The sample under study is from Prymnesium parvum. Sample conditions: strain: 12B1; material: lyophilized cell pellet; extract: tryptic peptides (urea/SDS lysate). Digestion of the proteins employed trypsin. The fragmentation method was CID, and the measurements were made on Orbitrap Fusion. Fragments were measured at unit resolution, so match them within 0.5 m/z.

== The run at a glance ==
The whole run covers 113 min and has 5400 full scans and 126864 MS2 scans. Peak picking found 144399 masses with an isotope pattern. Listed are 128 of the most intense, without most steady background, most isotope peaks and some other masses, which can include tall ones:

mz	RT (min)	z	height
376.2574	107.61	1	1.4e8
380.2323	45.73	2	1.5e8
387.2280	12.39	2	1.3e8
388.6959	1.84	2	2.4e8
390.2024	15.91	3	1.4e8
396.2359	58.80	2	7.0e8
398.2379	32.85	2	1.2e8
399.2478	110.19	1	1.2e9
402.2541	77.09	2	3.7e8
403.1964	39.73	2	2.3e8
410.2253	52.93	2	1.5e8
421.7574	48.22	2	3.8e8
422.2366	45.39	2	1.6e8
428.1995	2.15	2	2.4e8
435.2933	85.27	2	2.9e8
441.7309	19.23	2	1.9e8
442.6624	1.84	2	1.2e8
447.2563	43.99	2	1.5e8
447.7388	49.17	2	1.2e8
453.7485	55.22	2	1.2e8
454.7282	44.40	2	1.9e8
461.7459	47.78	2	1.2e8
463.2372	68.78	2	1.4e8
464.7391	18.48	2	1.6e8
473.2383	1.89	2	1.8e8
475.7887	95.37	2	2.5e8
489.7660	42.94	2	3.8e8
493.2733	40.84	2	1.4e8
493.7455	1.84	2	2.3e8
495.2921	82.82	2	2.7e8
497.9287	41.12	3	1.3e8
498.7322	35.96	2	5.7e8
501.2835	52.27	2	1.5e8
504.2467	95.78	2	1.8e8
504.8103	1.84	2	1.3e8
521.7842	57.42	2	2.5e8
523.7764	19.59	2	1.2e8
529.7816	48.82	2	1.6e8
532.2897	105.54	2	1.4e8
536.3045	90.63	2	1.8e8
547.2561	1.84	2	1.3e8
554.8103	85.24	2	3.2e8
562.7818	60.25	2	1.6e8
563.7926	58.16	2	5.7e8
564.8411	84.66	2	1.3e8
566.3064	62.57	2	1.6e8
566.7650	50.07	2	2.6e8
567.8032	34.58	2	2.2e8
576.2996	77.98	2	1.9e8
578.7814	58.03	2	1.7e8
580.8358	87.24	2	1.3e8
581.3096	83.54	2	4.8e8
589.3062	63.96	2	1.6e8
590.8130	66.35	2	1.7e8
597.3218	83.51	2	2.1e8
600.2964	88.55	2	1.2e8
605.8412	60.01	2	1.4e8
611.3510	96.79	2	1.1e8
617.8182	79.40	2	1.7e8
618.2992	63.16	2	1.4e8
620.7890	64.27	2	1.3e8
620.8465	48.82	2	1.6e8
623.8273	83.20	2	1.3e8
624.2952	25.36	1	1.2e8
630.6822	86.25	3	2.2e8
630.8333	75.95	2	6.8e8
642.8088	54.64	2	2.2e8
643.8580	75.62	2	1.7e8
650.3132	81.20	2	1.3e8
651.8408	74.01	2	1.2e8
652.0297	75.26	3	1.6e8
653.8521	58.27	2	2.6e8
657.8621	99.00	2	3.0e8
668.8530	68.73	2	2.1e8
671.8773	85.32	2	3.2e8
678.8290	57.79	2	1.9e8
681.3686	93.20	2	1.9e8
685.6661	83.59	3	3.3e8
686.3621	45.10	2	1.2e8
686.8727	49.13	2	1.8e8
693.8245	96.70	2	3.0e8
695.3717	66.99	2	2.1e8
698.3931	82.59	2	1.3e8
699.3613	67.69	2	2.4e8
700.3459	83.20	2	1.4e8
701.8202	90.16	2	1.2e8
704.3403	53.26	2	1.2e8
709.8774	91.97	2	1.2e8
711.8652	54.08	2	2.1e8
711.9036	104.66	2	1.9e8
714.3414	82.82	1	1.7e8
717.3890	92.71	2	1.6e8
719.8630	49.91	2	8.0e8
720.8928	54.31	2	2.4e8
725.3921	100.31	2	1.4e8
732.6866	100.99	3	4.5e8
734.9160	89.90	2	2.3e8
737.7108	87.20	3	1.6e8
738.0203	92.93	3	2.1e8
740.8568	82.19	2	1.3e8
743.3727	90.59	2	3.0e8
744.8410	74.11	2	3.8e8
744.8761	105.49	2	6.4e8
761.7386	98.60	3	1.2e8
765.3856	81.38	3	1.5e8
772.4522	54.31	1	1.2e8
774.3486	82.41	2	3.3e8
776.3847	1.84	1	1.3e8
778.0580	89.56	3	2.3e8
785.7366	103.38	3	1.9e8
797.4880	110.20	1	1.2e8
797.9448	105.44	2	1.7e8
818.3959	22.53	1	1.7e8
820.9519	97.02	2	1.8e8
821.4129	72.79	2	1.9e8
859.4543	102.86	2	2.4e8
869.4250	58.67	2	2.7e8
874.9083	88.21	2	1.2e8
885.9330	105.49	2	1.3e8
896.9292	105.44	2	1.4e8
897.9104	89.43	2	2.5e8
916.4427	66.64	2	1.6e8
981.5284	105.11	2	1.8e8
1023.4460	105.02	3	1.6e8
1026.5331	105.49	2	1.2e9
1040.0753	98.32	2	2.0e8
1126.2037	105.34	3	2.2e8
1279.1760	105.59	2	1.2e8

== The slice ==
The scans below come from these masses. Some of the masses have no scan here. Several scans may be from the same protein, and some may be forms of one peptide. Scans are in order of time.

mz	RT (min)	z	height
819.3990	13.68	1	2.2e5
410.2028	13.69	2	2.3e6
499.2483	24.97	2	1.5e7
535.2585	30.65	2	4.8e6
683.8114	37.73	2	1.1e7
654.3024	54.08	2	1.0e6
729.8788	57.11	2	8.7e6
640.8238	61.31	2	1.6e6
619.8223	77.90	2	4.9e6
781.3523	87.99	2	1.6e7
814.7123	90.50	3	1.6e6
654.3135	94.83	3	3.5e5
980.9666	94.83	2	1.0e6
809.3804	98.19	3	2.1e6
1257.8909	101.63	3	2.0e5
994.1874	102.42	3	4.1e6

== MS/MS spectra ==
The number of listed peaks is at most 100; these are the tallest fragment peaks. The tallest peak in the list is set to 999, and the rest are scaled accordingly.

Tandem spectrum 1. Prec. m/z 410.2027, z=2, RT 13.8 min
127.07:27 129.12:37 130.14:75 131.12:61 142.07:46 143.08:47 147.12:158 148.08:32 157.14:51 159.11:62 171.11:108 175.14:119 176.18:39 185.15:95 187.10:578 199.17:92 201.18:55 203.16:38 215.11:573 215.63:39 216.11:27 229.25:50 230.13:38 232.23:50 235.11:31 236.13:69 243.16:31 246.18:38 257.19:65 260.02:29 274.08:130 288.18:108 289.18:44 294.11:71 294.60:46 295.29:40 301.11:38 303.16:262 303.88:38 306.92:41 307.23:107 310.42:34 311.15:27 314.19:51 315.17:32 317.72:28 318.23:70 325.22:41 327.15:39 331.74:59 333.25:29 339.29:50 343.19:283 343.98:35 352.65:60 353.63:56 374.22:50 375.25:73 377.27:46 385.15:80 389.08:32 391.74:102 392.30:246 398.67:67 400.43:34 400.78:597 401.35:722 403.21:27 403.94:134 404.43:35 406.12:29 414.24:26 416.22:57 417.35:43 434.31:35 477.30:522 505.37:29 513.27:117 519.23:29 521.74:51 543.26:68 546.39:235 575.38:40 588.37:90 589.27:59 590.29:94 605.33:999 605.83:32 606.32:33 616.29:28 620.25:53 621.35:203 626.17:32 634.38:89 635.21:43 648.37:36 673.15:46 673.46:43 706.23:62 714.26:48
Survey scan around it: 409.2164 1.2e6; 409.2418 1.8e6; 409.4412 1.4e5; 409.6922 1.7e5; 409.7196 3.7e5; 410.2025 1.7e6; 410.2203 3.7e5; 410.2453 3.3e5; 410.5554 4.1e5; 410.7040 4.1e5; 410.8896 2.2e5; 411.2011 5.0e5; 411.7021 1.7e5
Ions assigned: y1+ +K at 147.12, y2+ +C(+57.02) at 307.23, y4+ +AV at 477.30, y5+ +Q at 605.33, y5++ at 303.16, b2+ +DV at 215.11, b3+ +Q at 343.19, b4+ +A at 414.24, b5+ +V at 513.27, y1-H2O+ at 129.12, y1-NH3+ at 130.14, y5-NH3+ at 588.37, b3-H2O+ at 325.22, a2+ at 187.10, precursor-H2O++ at 401.35
Best hit: DVQAVC(+57.02)K (confident)

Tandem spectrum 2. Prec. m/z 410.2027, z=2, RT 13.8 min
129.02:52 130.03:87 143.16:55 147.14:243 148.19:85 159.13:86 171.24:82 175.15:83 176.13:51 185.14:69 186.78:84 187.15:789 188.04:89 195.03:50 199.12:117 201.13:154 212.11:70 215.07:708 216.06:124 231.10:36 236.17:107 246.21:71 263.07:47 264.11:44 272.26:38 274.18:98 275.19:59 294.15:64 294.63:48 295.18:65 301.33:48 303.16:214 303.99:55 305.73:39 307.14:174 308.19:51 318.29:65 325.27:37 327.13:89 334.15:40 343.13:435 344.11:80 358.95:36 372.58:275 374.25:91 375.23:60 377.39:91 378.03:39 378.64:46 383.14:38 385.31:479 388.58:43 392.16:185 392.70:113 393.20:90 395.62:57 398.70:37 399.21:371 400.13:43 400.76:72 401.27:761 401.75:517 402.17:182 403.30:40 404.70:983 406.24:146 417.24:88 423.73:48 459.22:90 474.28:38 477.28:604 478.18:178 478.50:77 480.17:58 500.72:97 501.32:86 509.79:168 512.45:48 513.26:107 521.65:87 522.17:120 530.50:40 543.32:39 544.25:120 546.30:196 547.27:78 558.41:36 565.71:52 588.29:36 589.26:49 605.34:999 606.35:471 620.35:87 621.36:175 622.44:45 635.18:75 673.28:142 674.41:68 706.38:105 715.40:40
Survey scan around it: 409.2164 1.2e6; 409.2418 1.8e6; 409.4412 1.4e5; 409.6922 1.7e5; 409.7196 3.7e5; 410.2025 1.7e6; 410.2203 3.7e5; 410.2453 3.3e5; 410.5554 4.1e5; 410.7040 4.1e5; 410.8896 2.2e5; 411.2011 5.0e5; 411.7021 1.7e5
Same precursor as scan 1 and at about the same time. Recurring here: that scan's b2+, b3+, b5+, y1+, y2+, y4+, y5+ and y5++.
Ions assigned: y1+ +K at 147.14, y2+ +C(+57.02) at 307.14, y3+ +V at 406.24, y4+ +A at 477.28, y5+ +Q at 605.34, y5++ at 303.16, b2+ +DV at 215.07, b3+ +Q at 343.13, b5+ +AV at 513.26, b6+ +C(+57.02) at 673.28, y5-NH3+ at 588.29, a2+ at 187.15, precursor-H2O++ at 401.27, y4+ isotope at 478.18, y5+ isotope at 606.35, b6+ isotope at 674.41
Best hit: DVQAVC(+57.02)K (fairly confident)

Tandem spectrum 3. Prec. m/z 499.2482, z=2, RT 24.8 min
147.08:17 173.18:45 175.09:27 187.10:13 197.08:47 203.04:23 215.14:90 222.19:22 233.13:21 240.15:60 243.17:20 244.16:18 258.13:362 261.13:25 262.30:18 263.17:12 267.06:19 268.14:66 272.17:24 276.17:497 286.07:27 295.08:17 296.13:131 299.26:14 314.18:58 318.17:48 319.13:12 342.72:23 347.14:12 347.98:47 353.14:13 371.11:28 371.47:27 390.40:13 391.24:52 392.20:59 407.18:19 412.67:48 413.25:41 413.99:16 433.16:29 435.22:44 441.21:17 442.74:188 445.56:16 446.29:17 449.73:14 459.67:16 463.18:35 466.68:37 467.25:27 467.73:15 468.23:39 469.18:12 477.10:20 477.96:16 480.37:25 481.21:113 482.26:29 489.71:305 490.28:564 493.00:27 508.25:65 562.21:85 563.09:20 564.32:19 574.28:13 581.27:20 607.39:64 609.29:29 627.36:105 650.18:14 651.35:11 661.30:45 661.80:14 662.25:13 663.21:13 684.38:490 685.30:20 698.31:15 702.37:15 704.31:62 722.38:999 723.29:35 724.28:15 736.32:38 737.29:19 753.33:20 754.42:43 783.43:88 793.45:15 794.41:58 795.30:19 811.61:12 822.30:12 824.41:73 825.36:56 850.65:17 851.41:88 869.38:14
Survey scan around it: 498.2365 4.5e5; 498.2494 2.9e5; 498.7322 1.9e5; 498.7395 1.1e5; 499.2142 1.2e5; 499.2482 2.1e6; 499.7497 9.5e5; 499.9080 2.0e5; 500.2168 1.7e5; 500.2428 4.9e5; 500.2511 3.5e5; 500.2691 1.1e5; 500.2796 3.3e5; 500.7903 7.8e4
Ions assigned: y2+ +EK at 276.17, y3+ +D at 391.24, y5+ +HV at 627.36, y6+ +G at 684.38, y6++ at 342.72, y7+ +V at 783.43, y8++ +T at 442.74, b2+ +(+42.01)-AT at 215.14, b3+ +V at 314.18, b5+ +GH at 508.25, b6+ +V at 607.39, b7+ +D at 722.38, b8+ +E at 851.41, y2-H2O+ at 258.13, y5-H2O+ at 609.29, b2-H2O+ at 197.08, b3-H2O+ at 296.13, b7-H2O+ at 704.31, y6+ isotope at 685.30, b7+ isotope at 723.29
Best hit: (+42.01)-ATVGHVDEK (confident)

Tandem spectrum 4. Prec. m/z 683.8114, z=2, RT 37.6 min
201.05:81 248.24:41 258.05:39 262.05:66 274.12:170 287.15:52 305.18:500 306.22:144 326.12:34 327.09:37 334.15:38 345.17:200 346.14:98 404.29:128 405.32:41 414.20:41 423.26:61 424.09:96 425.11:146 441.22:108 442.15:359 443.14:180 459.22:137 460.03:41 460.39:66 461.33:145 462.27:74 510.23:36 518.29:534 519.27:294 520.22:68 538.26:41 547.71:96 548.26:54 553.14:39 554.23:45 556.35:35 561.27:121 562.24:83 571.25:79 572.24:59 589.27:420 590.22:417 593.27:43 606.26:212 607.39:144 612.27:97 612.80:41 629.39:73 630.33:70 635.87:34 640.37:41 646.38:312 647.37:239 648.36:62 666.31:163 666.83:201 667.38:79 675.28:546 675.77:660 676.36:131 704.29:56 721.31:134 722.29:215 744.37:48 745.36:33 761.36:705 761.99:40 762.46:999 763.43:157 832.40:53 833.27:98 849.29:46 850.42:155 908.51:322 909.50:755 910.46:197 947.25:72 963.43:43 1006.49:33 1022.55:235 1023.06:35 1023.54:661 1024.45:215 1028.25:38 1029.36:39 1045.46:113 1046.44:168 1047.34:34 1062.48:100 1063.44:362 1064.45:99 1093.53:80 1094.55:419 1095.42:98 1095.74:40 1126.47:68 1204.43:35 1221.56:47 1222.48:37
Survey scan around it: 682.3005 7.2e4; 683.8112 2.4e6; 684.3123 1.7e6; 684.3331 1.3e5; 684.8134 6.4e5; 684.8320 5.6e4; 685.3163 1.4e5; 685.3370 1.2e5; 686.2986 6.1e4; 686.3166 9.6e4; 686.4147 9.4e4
Ions assigned: y2+ +TK at 248.24, y3+ +G at 305.18, y4+ +V at 404.29, y5+ +G at 461.33, y6+ +G at 518.29, y7+ +Q at 646.38, y8+ +D at 761.36, y9+ +F at 908.51, y10+ +N at 1022.55, y11+ +A at 1093.53, y12++ +E at 612.27, y13++ +G at 640.37, b3+ +SGE at 274.12, b4+ +A at 345.17, b5+ +N at 459.22, b6+ +F at 606.26, b7+ +D at 721.31, b8+ +Q at 849.29, b10+ +GG at 963.43, b11+ +V at 1062.48, y3-H2O+ at 287.15, y7-NH3+ at 629.39, y8-NH3+ at 744.37, b4-H2O+ at 327.09, b5-H2O+ at 441.22, b5-NH3+ at 442.15, b6-NH3+ at 589.27, b7-NH3+ at 704.29, b8-NH3+ at 832.40, b11-NH3+ at 1045.46, precursor-H2O++ at 675.28, precursor-NH3++ at 675.77, y4+ isotope at 405.32, b5+ isotope at 460.03
Best hit: SGEANFDQGGVGTK (confident)

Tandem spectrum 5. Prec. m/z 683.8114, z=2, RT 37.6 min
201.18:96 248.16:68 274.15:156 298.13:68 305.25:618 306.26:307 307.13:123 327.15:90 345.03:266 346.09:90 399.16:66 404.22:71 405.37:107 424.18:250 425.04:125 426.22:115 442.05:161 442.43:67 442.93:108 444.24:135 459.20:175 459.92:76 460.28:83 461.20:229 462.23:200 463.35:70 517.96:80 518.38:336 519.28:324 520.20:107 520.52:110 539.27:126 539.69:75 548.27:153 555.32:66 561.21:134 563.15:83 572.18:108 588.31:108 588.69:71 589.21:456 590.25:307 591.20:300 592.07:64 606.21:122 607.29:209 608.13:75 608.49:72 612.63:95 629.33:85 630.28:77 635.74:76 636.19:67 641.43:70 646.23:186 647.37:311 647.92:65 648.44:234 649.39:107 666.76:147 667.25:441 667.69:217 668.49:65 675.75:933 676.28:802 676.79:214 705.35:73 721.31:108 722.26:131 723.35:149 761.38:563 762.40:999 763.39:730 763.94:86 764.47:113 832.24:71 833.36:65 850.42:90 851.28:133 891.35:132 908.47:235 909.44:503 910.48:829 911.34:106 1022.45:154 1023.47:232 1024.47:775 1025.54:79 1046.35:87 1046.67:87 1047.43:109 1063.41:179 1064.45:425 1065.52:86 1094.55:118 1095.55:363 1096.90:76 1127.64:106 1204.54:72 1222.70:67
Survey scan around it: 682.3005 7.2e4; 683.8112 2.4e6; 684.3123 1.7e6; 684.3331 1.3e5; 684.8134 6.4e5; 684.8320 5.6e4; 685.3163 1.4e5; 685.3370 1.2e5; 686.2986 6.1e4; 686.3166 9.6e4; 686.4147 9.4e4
Same precursor as scan 4 and at about the same time. Shared peaks include scan 4's y3+, y4+, y5+, y6+, y7+, y8+, y9+ and y10+.
Ions assigned: y2+ +TK at 248.16, y3+ +G at 305.25, y4+ +V at 404.22, y5+ +G at 461.20, y6+ +G at 518.38, y7+ +Q at 646.23, y8+ +D at 761.38, y9+ +F at 908.47, y10+ +N at 1022.45, y12+ +EA at 1222.70, b3+ +SGE at 274.15, b4+ +A at 345.03, b5+ +N at 459.20, b6+ +F at 606.21, b7+ +D at 721.31, y5-NH3+ at 444.24, y7-NH3+ at 629.33, y12-H2O+ at 1204.54, b4-H2O+ at 327.15, b5-NH3+ at 442.05, b6-H2O+ at 588.31, b6-NH3+ at 589.21, b8-NH3+ at 832.24, precursor-NH3++ at 675.75
Best hit: SGEANFDQGGVGTK (confident)

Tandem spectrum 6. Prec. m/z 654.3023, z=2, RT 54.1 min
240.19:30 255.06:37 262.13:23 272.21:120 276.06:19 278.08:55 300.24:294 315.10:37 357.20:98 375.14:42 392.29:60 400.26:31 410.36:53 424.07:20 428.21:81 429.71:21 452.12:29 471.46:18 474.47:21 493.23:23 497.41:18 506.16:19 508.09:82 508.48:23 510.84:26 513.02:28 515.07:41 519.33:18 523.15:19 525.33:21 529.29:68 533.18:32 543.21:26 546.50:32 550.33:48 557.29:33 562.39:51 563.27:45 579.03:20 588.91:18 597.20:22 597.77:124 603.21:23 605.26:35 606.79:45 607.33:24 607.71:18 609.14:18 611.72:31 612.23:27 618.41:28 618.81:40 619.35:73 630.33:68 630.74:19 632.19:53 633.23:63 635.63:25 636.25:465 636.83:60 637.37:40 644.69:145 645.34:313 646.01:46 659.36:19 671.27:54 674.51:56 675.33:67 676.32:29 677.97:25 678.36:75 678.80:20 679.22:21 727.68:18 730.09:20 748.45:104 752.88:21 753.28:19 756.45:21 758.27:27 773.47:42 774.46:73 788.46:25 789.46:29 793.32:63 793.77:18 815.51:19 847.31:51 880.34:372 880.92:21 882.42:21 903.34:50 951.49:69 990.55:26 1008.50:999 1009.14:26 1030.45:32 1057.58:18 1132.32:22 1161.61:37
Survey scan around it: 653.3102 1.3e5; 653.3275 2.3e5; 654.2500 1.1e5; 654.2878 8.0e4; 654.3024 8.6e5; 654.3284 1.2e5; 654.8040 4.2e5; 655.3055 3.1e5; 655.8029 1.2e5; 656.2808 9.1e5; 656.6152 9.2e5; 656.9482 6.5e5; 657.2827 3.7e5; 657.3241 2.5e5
Ions assigned: y3+ +NMK at 392.29, y4+ +T at 493.23, y5+ +G at 550.33, y6+ +Q at 678.36, y7+ +D at 793.32, y8+ +S at 880.34, y9+ +A at 951.49, y10+ +G at 1008.50, y11++ +W at 597.77, b2+ +LW at 300.24, b3+ +G at 357.20, b4+ +A at 428.21, b6+ +SD at 630.33, b10+ at 1030.45, b11+ +M at 1161.61, y10-H2O+ at 990.55, b6-H2O+ at 612.23, a2+ at 272.21, a4+ at 400.26, precursor-H2O++ at 645.34
Best hit: LWGASDQGTNMK (confident)

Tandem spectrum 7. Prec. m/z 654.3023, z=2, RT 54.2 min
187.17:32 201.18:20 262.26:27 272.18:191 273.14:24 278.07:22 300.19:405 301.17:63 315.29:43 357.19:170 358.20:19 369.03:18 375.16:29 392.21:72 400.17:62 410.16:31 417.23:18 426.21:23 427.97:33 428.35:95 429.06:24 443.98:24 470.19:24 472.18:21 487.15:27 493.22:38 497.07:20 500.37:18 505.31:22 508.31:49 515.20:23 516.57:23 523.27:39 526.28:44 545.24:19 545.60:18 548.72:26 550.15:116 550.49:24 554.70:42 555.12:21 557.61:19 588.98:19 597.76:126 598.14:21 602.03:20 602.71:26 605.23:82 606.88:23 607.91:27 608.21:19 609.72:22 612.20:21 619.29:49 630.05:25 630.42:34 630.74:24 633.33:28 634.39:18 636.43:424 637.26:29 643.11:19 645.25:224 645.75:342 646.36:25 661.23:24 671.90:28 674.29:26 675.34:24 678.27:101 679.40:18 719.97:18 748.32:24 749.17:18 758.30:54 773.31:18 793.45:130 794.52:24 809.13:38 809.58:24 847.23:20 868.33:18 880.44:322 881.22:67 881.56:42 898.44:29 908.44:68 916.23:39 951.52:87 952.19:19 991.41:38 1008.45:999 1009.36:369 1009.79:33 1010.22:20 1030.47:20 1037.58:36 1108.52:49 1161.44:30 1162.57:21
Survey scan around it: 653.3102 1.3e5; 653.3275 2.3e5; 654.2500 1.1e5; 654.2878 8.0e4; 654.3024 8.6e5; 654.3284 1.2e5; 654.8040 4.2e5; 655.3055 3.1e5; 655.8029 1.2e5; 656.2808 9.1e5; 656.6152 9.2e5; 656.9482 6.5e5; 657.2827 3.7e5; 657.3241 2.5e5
The same precursor as scan 6 and at about the same time. Recurring here: that scan's y4+, y5+, y6+, y7+, y8+, y9+, y10+ and y11++.
Ions assigned: y2+ +MK at 278.07, y3+ +N at 392.21, y4+ +T at 493.22, y5+ +G at 550.15, y6+ +Q at 678.27, y7+ +D at 793.45, y8+ +S at 880.44, y9+ +A at 951.52, y10+ +G at 1008.45, y11++ +W at 597.76, b2+ +LW at 300.19, b3+ +G at 357.19, b4+ +A at 428.35, b5+ +S at 515.20, b6+ +D at 630.42, b7+ +Q at 758.30, b10+ +GTN at 1030.47, b11+ +M at 1161.44, y3-NH3+ at 375.16, y10-NH3+ at 991.41, b4-H2O+ at 410.16, b6-H2O+ at 612.20, b9-H2O+ at 898.44, a2+ at 272.18, a4+ at 400.17, precursor-H2O++ at 645.25, b3+ isotope at 358.20, y6+ isotope at 679.40, y7+ isotope at 794.52, y10+ isotope at 1009.36, b11+ isotope at 1162.57
Best hit: LWGASDQGTNMK (confident)

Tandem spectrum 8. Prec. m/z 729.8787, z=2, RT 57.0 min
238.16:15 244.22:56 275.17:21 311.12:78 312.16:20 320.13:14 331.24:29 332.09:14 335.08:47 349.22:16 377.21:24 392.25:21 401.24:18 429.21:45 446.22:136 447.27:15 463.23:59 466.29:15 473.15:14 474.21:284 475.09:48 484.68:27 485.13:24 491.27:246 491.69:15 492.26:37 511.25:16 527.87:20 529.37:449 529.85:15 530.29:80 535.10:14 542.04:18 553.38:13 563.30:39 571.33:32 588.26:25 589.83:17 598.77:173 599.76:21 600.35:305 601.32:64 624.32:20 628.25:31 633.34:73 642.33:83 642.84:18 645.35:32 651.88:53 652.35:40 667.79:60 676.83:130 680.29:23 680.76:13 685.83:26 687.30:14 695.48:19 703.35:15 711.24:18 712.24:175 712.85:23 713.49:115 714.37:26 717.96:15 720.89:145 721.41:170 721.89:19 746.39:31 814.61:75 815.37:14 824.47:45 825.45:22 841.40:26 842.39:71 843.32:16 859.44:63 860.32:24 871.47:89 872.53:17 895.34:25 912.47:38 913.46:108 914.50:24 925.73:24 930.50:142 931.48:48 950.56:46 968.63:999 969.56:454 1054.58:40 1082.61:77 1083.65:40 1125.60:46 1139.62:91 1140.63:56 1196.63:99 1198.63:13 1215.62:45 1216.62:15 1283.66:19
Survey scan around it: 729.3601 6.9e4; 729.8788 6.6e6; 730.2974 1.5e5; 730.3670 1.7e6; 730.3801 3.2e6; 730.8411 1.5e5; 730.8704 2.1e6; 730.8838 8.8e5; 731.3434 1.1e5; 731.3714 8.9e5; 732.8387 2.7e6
Ions assigned: y2+ +PK at 244.22, y3+ +S at 331.24, y5+ +PT at 529.37, y6+ +A at 600.35, y7+ +L at 713.49, y8+ +T at 814.61, y9+ +G at 871.47, y10+ +P at 968.63, y11+ +N at 1082.61, y12+ +G at 1139.62, y13++ +Y at 651.88, b4+ at 377.21, b5+ +N at 491.27, b6+ +P at 588.26, b7+ +G at 645.35, b8+ +T at 746.39, b9+ +L at 859.44, b10+ +A at 930.50, b13+ +PTS at 1215.62, y10-H2O+ at 950.56, b5-NH3+ at 474.21, b6-NH3+ at 571.33, b7-NH3+ at 628.25, b9-H2O+ at 841.40, b9-NH3+ at 842.39, b10-H2O+ at 912.47, b10-NH3+ at 913.46, a5+ at 463.23, precursor-H2O++ at 720.89, b5-NH3+ isotope at 475.09, y6+ isotope at 601.32, y7+ isotope at 714.37, b9-NH3+ isotope at 843.32, b9+ isotope at 860.32, y9+ isotope at 872.53, b10-NH3+ isotope at 914.50, b10+ isotope at 931.48, y10+ isotope at 969.56, y11+ isotope at 1083.65, y12+ isotope at 1140.63, b13+ isotope at 1216.62
Best hit: VGYGNPGTLAPTSPK (confident)

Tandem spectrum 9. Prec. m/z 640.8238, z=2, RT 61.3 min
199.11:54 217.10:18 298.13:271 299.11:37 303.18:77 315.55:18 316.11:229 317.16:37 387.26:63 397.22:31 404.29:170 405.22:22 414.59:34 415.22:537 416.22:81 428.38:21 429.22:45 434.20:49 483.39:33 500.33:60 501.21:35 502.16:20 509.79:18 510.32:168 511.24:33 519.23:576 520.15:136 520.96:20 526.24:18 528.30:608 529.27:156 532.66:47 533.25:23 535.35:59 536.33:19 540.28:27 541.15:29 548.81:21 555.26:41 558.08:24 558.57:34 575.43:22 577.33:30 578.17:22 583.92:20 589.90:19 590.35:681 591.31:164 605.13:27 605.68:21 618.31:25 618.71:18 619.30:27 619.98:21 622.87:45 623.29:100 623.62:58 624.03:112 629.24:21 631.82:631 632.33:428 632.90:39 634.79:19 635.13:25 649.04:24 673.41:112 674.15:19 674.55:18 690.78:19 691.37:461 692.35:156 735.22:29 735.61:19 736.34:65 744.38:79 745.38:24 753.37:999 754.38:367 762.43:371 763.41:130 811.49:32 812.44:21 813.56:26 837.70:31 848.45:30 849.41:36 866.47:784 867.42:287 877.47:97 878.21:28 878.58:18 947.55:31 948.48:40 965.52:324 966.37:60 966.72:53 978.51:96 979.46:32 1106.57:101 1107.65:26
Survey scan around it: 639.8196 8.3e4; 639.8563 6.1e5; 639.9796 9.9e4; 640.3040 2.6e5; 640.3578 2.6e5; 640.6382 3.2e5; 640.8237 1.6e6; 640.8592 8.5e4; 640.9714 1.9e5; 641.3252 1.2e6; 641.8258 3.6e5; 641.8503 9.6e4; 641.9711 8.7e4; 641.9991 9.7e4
Ions assigned: y2+ +QR at 303.18, y3+ +T at 404.29, y4+ +D at 519.23, y5+ +A at 590.35, y6+ +Y at 753.37, y7+ +L at 866.47, y8+ +V at 965.52, b2+ +DT at 217.10, b3+ +V at 316.11, b4+ +V at 415.22, b5+ +L at 528.30, b6+ +Y at 691.37, b7+ +A at 762.43, b8+ +D at 877.47, b9+ +T at 978.51, b10+ +Q at 1106.57, y6-NH3+ at 736.34, y7-H2O+ at 848.45, y8-H2O+ at 947.55, y8-NH3+ at 948.48, b2-H2O+ at 199.11, b3-H2O+ at 298.13, b4-H2O+ at 397.22, b5-H2O+ at 510.32, b6-H2O+ at 673.41, b7-H2O+ at 744.38, a5+ at 500.33, precursor-H2O++ at 631.82, y3+ isotope at 405.22, b4+ isotope at 416.22, b5-H2O+ isotope at 511.24, y4+ isotope at 520.15, b5+ isotope at 529.27, y5+ isotope at 591.31, b6+ isotope at 692.35, b7-H2O+ isotope at 745.38, y6+ isotope at 754.38, b7+ isotope at 763.41, y7+ isotope at 867.42, y8+ isotope at 966.37, b9+ isotope at 979.46, b10+ isotope at 1107.65
Best hit: DTVVLYADTQR (confident)

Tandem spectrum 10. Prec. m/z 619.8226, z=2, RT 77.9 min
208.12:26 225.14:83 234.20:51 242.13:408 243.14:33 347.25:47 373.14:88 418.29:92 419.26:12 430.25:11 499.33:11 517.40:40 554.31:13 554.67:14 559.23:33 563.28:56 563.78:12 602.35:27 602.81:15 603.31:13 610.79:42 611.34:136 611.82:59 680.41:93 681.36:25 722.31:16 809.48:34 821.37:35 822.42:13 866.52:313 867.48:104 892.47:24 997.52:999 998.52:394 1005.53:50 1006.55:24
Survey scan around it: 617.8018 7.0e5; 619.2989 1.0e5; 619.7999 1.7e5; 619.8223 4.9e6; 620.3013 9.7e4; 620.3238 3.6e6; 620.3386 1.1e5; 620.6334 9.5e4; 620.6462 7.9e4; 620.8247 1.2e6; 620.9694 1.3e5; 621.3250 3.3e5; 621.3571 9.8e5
Ions assigned: y2+ +SK at 234.20, y3+ +L at 347.25, y4+ +A at 418.29, y5+ +V at 517.40, y6+ +Y at 680.41, y7+ +E at 809.48, y8+ +G at 866.52, y9+ +M at 997.52, y10++ +Q at 563.28, b2+ +LQ at 242.13, b3+ +M at 373.14, b4+ +G at 430.25, b5+ +E at 559.23, b6+ +Y at 722.31, b7+ +V at 821.37, b8+ +A at 892.47, b9+ +L at 1005.53, y5-H2O+ at 499.33, b2-NH3+ at 225.14, precursor-H2O++ at 610.79, y4+ isotope at 419.26, y6+ isotope at 681.36, b7+ isotope at 822.42, y8+ isotope at 867.48, y9+ isotope at 998.52, b9+ isotope at 1006.55
Best hit: LQMGEYVALSK (confident)

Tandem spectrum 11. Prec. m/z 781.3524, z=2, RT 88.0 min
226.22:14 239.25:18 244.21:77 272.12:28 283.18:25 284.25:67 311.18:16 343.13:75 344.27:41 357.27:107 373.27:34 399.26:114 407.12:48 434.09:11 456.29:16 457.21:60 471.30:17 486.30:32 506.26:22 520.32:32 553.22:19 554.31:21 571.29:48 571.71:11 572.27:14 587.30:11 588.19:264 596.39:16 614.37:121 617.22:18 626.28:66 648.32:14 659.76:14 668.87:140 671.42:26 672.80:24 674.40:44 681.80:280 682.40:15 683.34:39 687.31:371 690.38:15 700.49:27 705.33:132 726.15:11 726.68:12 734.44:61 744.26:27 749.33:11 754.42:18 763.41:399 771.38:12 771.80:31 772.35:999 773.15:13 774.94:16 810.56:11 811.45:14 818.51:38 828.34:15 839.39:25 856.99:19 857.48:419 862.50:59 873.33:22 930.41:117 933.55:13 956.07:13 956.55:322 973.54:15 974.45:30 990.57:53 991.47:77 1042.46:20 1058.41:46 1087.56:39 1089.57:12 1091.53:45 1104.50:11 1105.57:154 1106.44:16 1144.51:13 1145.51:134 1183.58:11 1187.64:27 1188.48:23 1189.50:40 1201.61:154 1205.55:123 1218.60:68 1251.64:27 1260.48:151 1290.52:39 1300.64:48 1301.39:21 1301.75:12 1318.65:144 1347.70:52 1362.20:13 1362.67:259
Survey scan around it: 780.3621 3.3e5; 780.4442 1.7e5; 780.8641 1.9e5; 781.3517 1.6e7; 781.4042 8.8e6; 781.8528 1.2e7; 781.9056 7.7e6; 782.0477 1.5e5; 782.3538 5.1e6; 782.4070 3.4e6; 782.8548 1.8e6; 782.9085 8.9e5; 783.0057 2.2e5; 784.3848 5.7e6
Ions assigned: y2+ +PR at 272.12, y3+ +T at 373.27, y4+ +F at 520.32, y6+ +GQ at 705.33, y7+ +I at 818.51, y9+ +GD at 990.57, y10+ +T at 1091.53, y11+ +C(+57.02) at 1251.64, y11++ at 626.28, b6+ at 744.26, b7+ +I at 857.48, b10+ +GQF at 1189.50, b11+ +T at 1290.52, b4-H2O+ at 554.31, b7-H2O+ at 839.39, a2+ at 283.18, precursor-H2O++ at 772.35
Best hit: YFC(+57.02)TGDIGQFTPR (confident)

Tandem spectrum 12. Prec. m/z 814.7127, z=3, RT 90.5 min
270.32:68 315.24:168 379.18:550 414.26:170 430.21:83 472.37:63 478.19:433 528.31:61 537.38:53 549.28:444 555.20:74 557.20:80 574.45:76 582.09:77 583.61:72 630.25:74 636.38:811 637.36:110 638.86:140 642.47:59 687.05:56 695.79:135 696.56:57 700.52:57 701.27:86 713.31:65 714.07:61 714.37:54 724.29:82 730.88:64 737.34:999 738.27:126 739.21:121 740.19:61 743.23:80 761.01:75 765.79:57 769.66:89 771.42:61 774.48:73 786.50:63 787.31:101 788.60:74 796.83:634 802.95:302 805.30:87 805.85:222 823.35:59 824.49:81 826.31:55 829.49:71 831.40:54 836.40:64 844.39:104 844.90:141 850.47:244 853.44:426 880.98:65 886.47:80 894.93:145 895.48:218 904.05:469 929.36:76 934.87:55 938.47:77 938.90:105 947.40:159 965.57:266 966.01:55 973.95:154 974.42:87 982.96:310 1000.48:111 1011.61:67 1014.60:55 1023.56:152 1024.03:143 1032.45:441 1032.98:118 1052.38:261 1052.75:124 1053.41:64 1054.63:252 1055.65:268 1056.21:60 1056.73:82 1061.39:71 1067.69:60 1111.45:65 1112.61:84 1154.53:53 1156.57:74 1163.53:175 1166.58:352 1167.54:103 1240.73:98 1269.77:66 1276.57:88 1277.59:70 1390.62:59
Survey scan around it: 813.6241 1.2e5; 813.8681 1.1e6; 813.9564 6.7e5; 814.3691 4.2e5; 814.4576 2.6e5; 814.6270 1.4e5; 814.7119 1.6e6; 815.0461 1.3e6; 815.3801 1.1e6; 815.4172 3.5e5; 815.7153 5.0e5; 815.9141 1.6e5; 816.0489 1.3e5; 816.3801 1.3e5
Ions assigned: y3+ +GM(+15.99)R at 379.18, y4+ +V at 478.19, y5+ +A at 549.28, y6+ +S at 636.38, y7+ +T at 737.34, y8+ +L at 850.47, y9+ +D at 965.57, y11+ +NS at 1166.58, b2+ +LR at 270.32, b6+ at 829.49, b7+ +G at 886.47, b8+ +N at 1000.48, b9+ +Y at 1163.53, b10+ +L at 1276.57, b10++ at 638.86, b11+ +N at 1390.62, b11++ at 695.79, b13++ +SD at 796.83, b14++ +L at 853.44, b15++ +T at 904.05, b17++ +SA at 982.96, b18++ +V at 1032.45, b14-H2O++ at 844.39, b15-H2O++ at 894.93, b16-H2O++ at 938.47, b17-H2O++ at 973.95, b18-H2O++ at 1023.56, b16++ or y9-H2O+ at 947.40, y6+ isotope at 637.36, y7+ isotope at 738.27, y11+ isotope at 1167.54, b10+ isotope at 1277.59
Best hit: LRDWEEGNYLNSDLTSAVGM(+15.99)R (confident)

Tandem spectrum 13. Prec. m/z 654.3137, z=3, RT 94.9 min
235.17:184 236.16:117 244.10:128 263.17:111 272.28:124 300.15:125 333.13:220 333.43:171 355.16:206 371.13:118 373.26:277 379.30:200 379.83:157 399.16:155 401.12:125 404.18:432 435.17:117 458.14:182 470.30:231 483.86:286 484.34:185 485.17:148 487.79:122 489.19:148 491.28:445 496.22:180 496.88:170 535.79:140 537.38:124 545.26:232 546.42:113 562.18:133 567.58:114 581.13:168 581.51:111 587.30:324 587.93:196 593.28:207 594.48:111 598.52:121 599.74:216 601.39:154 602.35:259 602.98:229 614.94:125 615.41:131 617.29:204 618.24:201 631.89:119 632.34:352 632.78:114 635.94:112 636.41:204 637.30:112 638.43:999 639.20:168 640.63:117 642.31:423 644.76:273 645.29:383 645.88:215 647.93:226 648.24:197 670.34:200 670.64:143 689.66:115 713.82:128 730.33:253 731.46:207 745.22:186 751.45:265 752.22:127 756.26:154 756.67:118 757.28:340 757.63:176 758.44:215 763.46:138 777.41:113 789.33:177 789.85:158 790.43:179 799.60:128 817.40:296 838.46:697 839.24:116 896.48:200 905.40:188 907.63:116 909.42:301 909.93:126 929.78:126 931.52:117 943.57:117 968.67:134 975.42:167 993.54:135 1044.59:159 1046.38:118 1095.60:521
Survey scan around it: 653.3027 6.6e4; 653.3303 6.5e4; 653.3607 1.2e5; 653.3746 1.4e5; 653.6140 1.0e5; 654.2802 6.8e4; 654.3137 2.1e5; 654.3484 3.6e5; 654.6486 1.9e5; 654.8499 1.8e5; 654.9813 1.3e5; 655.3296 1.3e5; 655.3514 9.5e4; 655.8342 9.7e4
Ions assigned: y5+ at 632.34, y6+ +M at 763.46, y8+ +AA at 905.40, y11++ +GEL at 602.98, b7+ at 642.31, b8+ +D at 757.28, b10+ +GE at 943.57, y2+ or b3+ at 244.10, b4-H2O+ or y3-H2O+ at 355.16, y3+ or b4+ at 373.26
Best hit: TAAELGVDGELAAMC(+57.02)VEPK (fairly confident)

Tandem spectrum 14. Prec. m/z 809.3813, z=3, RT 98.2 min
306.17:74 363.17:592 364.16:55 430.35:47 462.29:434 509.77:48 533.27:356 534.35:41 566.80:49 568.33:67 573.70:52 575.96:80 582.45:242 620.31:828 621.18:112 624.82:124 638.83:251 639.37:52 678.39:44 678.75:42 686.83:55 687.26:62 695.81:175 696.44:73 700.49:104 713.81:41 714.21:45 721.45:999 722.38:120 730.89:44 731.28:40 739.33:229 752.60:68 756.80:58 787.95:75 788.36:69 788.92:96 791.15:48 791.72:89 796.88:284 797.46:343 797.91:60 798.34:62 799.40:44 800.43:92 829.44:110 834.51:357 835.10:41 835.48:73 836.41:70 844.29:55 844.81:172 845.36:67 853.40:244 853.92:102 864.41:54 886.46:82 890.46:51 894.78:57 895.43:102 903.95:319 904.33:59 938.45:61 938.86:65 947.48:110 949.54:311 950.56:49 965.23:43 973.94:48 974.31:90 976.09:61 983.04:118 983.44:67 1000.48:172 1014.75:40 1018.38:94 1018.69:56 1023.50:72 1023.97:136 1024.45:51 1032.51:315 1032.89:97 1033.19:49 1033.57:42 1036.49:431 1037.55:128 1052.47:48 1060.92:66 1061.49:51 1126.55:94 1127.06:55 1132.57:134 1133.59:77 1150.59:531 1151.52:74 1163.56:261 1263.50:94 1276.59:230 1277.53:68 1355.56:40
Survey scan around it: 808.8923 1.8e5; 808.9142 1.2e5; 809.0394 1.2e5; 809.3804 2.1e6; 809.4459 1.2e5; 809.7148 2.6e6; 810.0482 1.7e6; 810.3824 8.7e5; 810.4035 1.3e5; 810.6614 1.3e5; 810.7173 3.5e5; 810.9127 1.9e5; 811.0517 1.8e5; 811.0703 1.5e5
Relative to scan 12, the neutral mass is about 15.99 Da lighter. Shared peaks include scan 12's b10+, b10++, b11++, b13++, b14++, b15++, b17++ and b18++. Moved by the same mass: that scan's y3+ to 363.17, y4+ to 462.29, y5+ to 533.27, y6+ to 620.31, y7+ to 721.45.
Ions assigned: y2+ +MR at 306.17, y3+ +G at 363.17, y4+ +V at 462.29, y5+ +A at 533.27, y6+ +S at 620.31, y7+ +T at 721.45, y8+ +L at 834.51, y9+ +D at 949.54, y10+ +S at 1036.49, y11+ +N at 1150.59, y11++ at 575.96, b5+ at 700.49, b6+ +E at 829.44, b7+ +G at 886.46, b8+ +N at 1000.48, b9+ +Y at 1163.56, b9++ at 582.45, b10+ +L at 1276.59, b10++ at 638.83, b11++ +N at 695.81, b12++ +S at 739.33, b13++ +D at 796.88, b14++ +L at 853.40, b15++ +T at 903.95, b16++ +S at 947.48, b17++ +A at 983.04, b18++ +V at 1032.51, b20++ +GM at 1126.55, y11-H2O+ at 1132.57, b18-NH3++ or b18-H2O++ at 1023.97, y3+ isotope at 364.16, y5+ isotope at 534.35, y6+ isotope at 621.18, y7+ isotope at 722.38, y9+ isotope at 950.56, y10+ isotope at 1037.55, y11+ isotope at 1151.52, b10+ isotope at 1277.53
Best hit: LRDWEEGNYLNSDLTSAVGMR (confident)

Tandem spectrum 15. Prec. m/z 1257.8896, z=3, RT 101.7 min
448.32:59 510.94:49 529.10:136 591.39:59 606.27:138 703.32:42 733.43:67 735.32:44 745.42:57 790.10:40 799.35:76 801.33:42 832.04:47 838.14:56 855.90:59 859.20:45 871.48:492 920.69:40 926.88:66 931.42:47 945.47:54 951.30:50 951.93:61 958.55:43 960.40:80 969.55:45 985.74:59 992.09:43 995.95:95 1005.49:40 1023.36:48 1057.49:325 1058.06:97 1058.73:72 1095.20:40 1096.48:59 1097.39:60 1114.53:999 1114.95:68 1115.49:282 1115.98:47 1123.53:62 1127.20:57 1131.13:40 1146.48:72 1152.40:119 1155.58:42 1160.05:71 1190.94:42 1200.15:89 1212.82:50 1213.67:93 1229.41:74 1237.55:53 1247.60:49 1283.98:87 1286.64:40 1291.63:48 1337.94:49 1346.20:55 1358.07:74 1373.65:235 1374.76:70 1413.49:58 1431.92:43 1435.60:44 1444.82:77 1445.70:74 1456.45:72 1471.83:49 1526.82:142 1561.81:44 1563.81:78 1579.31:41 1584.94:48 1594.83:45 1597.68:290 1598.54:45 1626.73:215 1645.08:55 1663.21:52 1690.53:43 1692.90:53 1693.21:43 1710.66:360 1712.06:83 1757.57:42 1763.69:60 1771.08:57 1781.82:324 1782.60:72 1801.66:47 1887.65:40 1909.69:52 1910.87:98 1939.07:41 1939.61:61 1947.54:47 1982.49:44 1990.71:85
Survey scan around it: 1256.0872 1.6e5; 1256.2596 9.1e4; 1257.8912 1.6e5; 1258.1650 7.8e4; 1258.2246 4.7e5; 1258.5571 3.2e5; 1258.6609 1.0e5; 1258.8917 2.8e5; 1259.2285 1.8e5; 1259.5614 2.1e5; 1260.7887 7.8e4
Ions assigned: y3+ +C(+57.02)IR at 448.32, y5+ +SA at 606.27, y6+ +E at 735.32, y8+ +PQ at 960.40, y9+ +P at 1057.49, y9++ at 529.10, y10+ +G at 1114.53, y11+ +V at 1213.67, y12+ +C(+57.02) at 1373.65, y17++ at 931.42, y18+ +E at 1990.71, y18++ at 995.95, y21++ +ALA at 1123.53, y25++ at 1346.20, y32++ at 1712.06, b11+ at 1152.40, b13+ +TC(+57.02) at 1413.49, b14+ +I at 1526.82, b15+ +A at 1597.68, b16+ +L at 1710.66, b17+ +A at 1781.82, b18+ +E at 1910.87, b23++ at 1200.15, b26++ +C(+57.02)VG at 1358.07, y10-H2O+ at 1096.48, y12+ isotope at 1374.76, b15+ isotope at 1598.54
Best hit: QGYGLTETC(+57.02)AATC(+57.02)IALAEDNSTAC(+57.02)VGPPQESAC(+57.02)IR (confident)

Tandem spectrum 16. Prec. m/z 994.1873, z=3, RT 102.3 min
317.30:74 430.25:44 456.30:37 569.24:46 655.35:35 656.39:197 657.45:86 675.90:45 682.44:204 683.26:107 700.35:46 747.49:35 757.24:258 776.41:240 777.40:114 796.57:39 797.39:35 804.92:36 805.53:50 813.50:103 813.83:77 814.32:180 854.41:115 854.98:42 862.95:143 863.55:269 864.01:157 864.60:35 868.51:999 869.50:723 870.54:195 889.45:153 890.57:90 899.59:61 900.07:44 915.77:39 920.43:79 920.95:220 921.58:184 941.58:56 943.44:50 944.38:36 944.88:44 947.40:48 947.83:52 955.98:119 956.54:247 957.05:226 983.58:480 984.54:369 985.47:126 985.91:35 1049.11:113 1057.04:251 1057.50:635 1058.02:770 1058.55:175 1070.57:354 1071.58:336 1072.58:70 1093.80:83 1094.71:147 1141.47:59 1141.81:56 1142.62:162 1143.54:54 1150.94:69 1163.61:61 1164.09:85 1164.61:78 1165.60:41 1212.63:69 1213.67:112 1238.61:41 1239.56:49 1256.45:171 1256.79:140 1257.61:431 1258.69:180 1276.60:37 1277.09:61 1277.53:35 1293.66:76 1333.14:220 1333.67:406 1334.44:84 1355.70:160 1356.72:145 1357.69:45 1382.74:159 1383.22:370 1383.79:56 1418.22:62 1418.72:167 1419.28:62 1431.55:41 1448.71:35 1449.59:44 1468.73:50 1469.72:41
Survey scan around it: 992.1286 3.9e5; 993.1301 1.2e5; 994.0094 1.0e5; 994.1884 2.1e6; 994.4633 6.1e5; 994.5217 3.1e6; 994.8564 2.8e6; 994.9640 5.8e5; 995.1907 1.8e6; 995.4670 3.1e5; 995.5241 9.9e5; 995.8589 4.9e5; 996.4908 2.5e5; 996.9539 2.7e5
Ions assigned: y3+ +VAK at 317.30, y4+ +I at 430.25, y6+ +PE at 656.39, y8+ +PD at 868.51, y9+ +D at 983.58, y10+ +S at 1070.57, y13+ +VDA at 1355.70, y14+ +L at 1468.73, b4+ at 456.30, b6+ +LI at 682.44, b8+ +GG at 796.57, b12+ at 1164.61, b15++ +QGY at 757.24, b16++ +L at 813.50, b17++ +V at 862.95, b18++ +D at 920.95, b19++ +A at 955.98, b21++ +SD at 1057.50, b26++ at 1333.14, y12-H2O+ at 1238.61, y12-NH3+ at 1239.56, y6+ isotope at 657.45, b6+ isotope at 683.26, y9+ isotope at 984.54, b12+ isotope at 1165.60, y13+ isotope at 1356.72, y14+ isotope at 1469.72
Best hit: RGEILIGGPTVAQGYLVDASDPDPEIVAK (confident)

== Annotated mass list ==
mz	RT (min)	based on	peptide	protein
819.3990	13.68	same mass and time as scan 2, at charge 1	DVQAVC(+57.02)K	AMP-dependent synthetase/ligase domain-containing protein (A0AB34JAL9)
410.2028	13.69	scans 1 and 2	DVQAVC(+57.02)K	AMP-dependent synthetase/ligase domain-containing protein (A0AB34JAL9)
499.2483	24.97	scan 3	(+42.01)-ATVGHVDEK	AMP-dependent synthetase/ligase domain-containing protein (A0AB34JAL9)
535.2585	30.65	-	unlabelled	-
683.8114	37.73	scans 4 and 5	SGEANFDQGGVGTK	AMP-dependent synthetase/ligase domain-containing protein (A0AB34JAL9)
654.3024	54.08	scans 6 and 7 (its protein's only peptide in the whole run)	LWGASDQGTNMK	PITH domain-containing protein (A0AB34JJG6) (rests on one peptide)
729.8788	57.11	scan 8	VGYGNPGTLAPTSPK	AMP-dependent synthetase/ligase domain-containing protein (A0AB34JAL9)
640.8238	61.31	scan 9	DTVVLYADTQR	AMP-dependent synthetase/ligase domain-containing protein (A0AB34JAL9)
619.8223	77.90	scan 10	LQMGEYVALSK	AMP-dependent synthetase/ligase domain-containing protein (A0AB34JAL9)
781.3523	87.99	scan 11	YFC(+57.02)TGDIGQFTPR	AMP-dependent synthetase/ligase domain-containing protein (A0AB34JAL9)
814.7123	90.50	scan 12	LRDWEEGNYLNSDLTSAVGM(+15.99)R	AMP-dependent synthetase/ligase domain-containing protein (A0AB34JAL9)
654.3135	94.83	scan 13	TAAELGVDGELAAMC(+57.02)VEPK	AMP-dependent synthetase/ligase domain-containing protein (A0AB34JAL9)
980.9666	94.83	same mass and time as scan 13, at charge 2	TAAELGVDGELAAMC(+57.02)VEPK	AMP-dependent synthetase/ligase domain-containing protein (A0AB34JAL9)
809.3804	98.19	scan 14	LRDWEEGNYLNSDLTSAVGMR	AMP-dependent synthetase/ligase domain-containing protein (A0AB34JAL9)
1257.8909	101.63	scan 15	QGYGLTETC(+57.02)AATC(+57.02)IALAEDNSTAC(+57.02)VGPPQESAC(+57.02)IR	AMP-dependent synthetase/ligase domain-containing protein (A0AB34JAL9)
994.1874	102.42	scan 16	RGEILIGGPTVAQGYLVDASDPDPEIVAK	AMP-dependent synthetase/ligase domain-containing protein (A0AB34JAL9)

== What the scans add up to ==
- Scans 1, 2, 3, 4, 5, 8, 9, 10, 11, 12, 13, 14, 15 and 16: 11 peptides of AMP-dependent synthetase/ligase domain-containing protein (AB1Y20_002949, A0AB34JAL9). These scans cover residues 2-10, 101-111, 296-310, 365-378, 425-509, 522-534, 549-559, 598-616 and 624-630 of its 681 residues.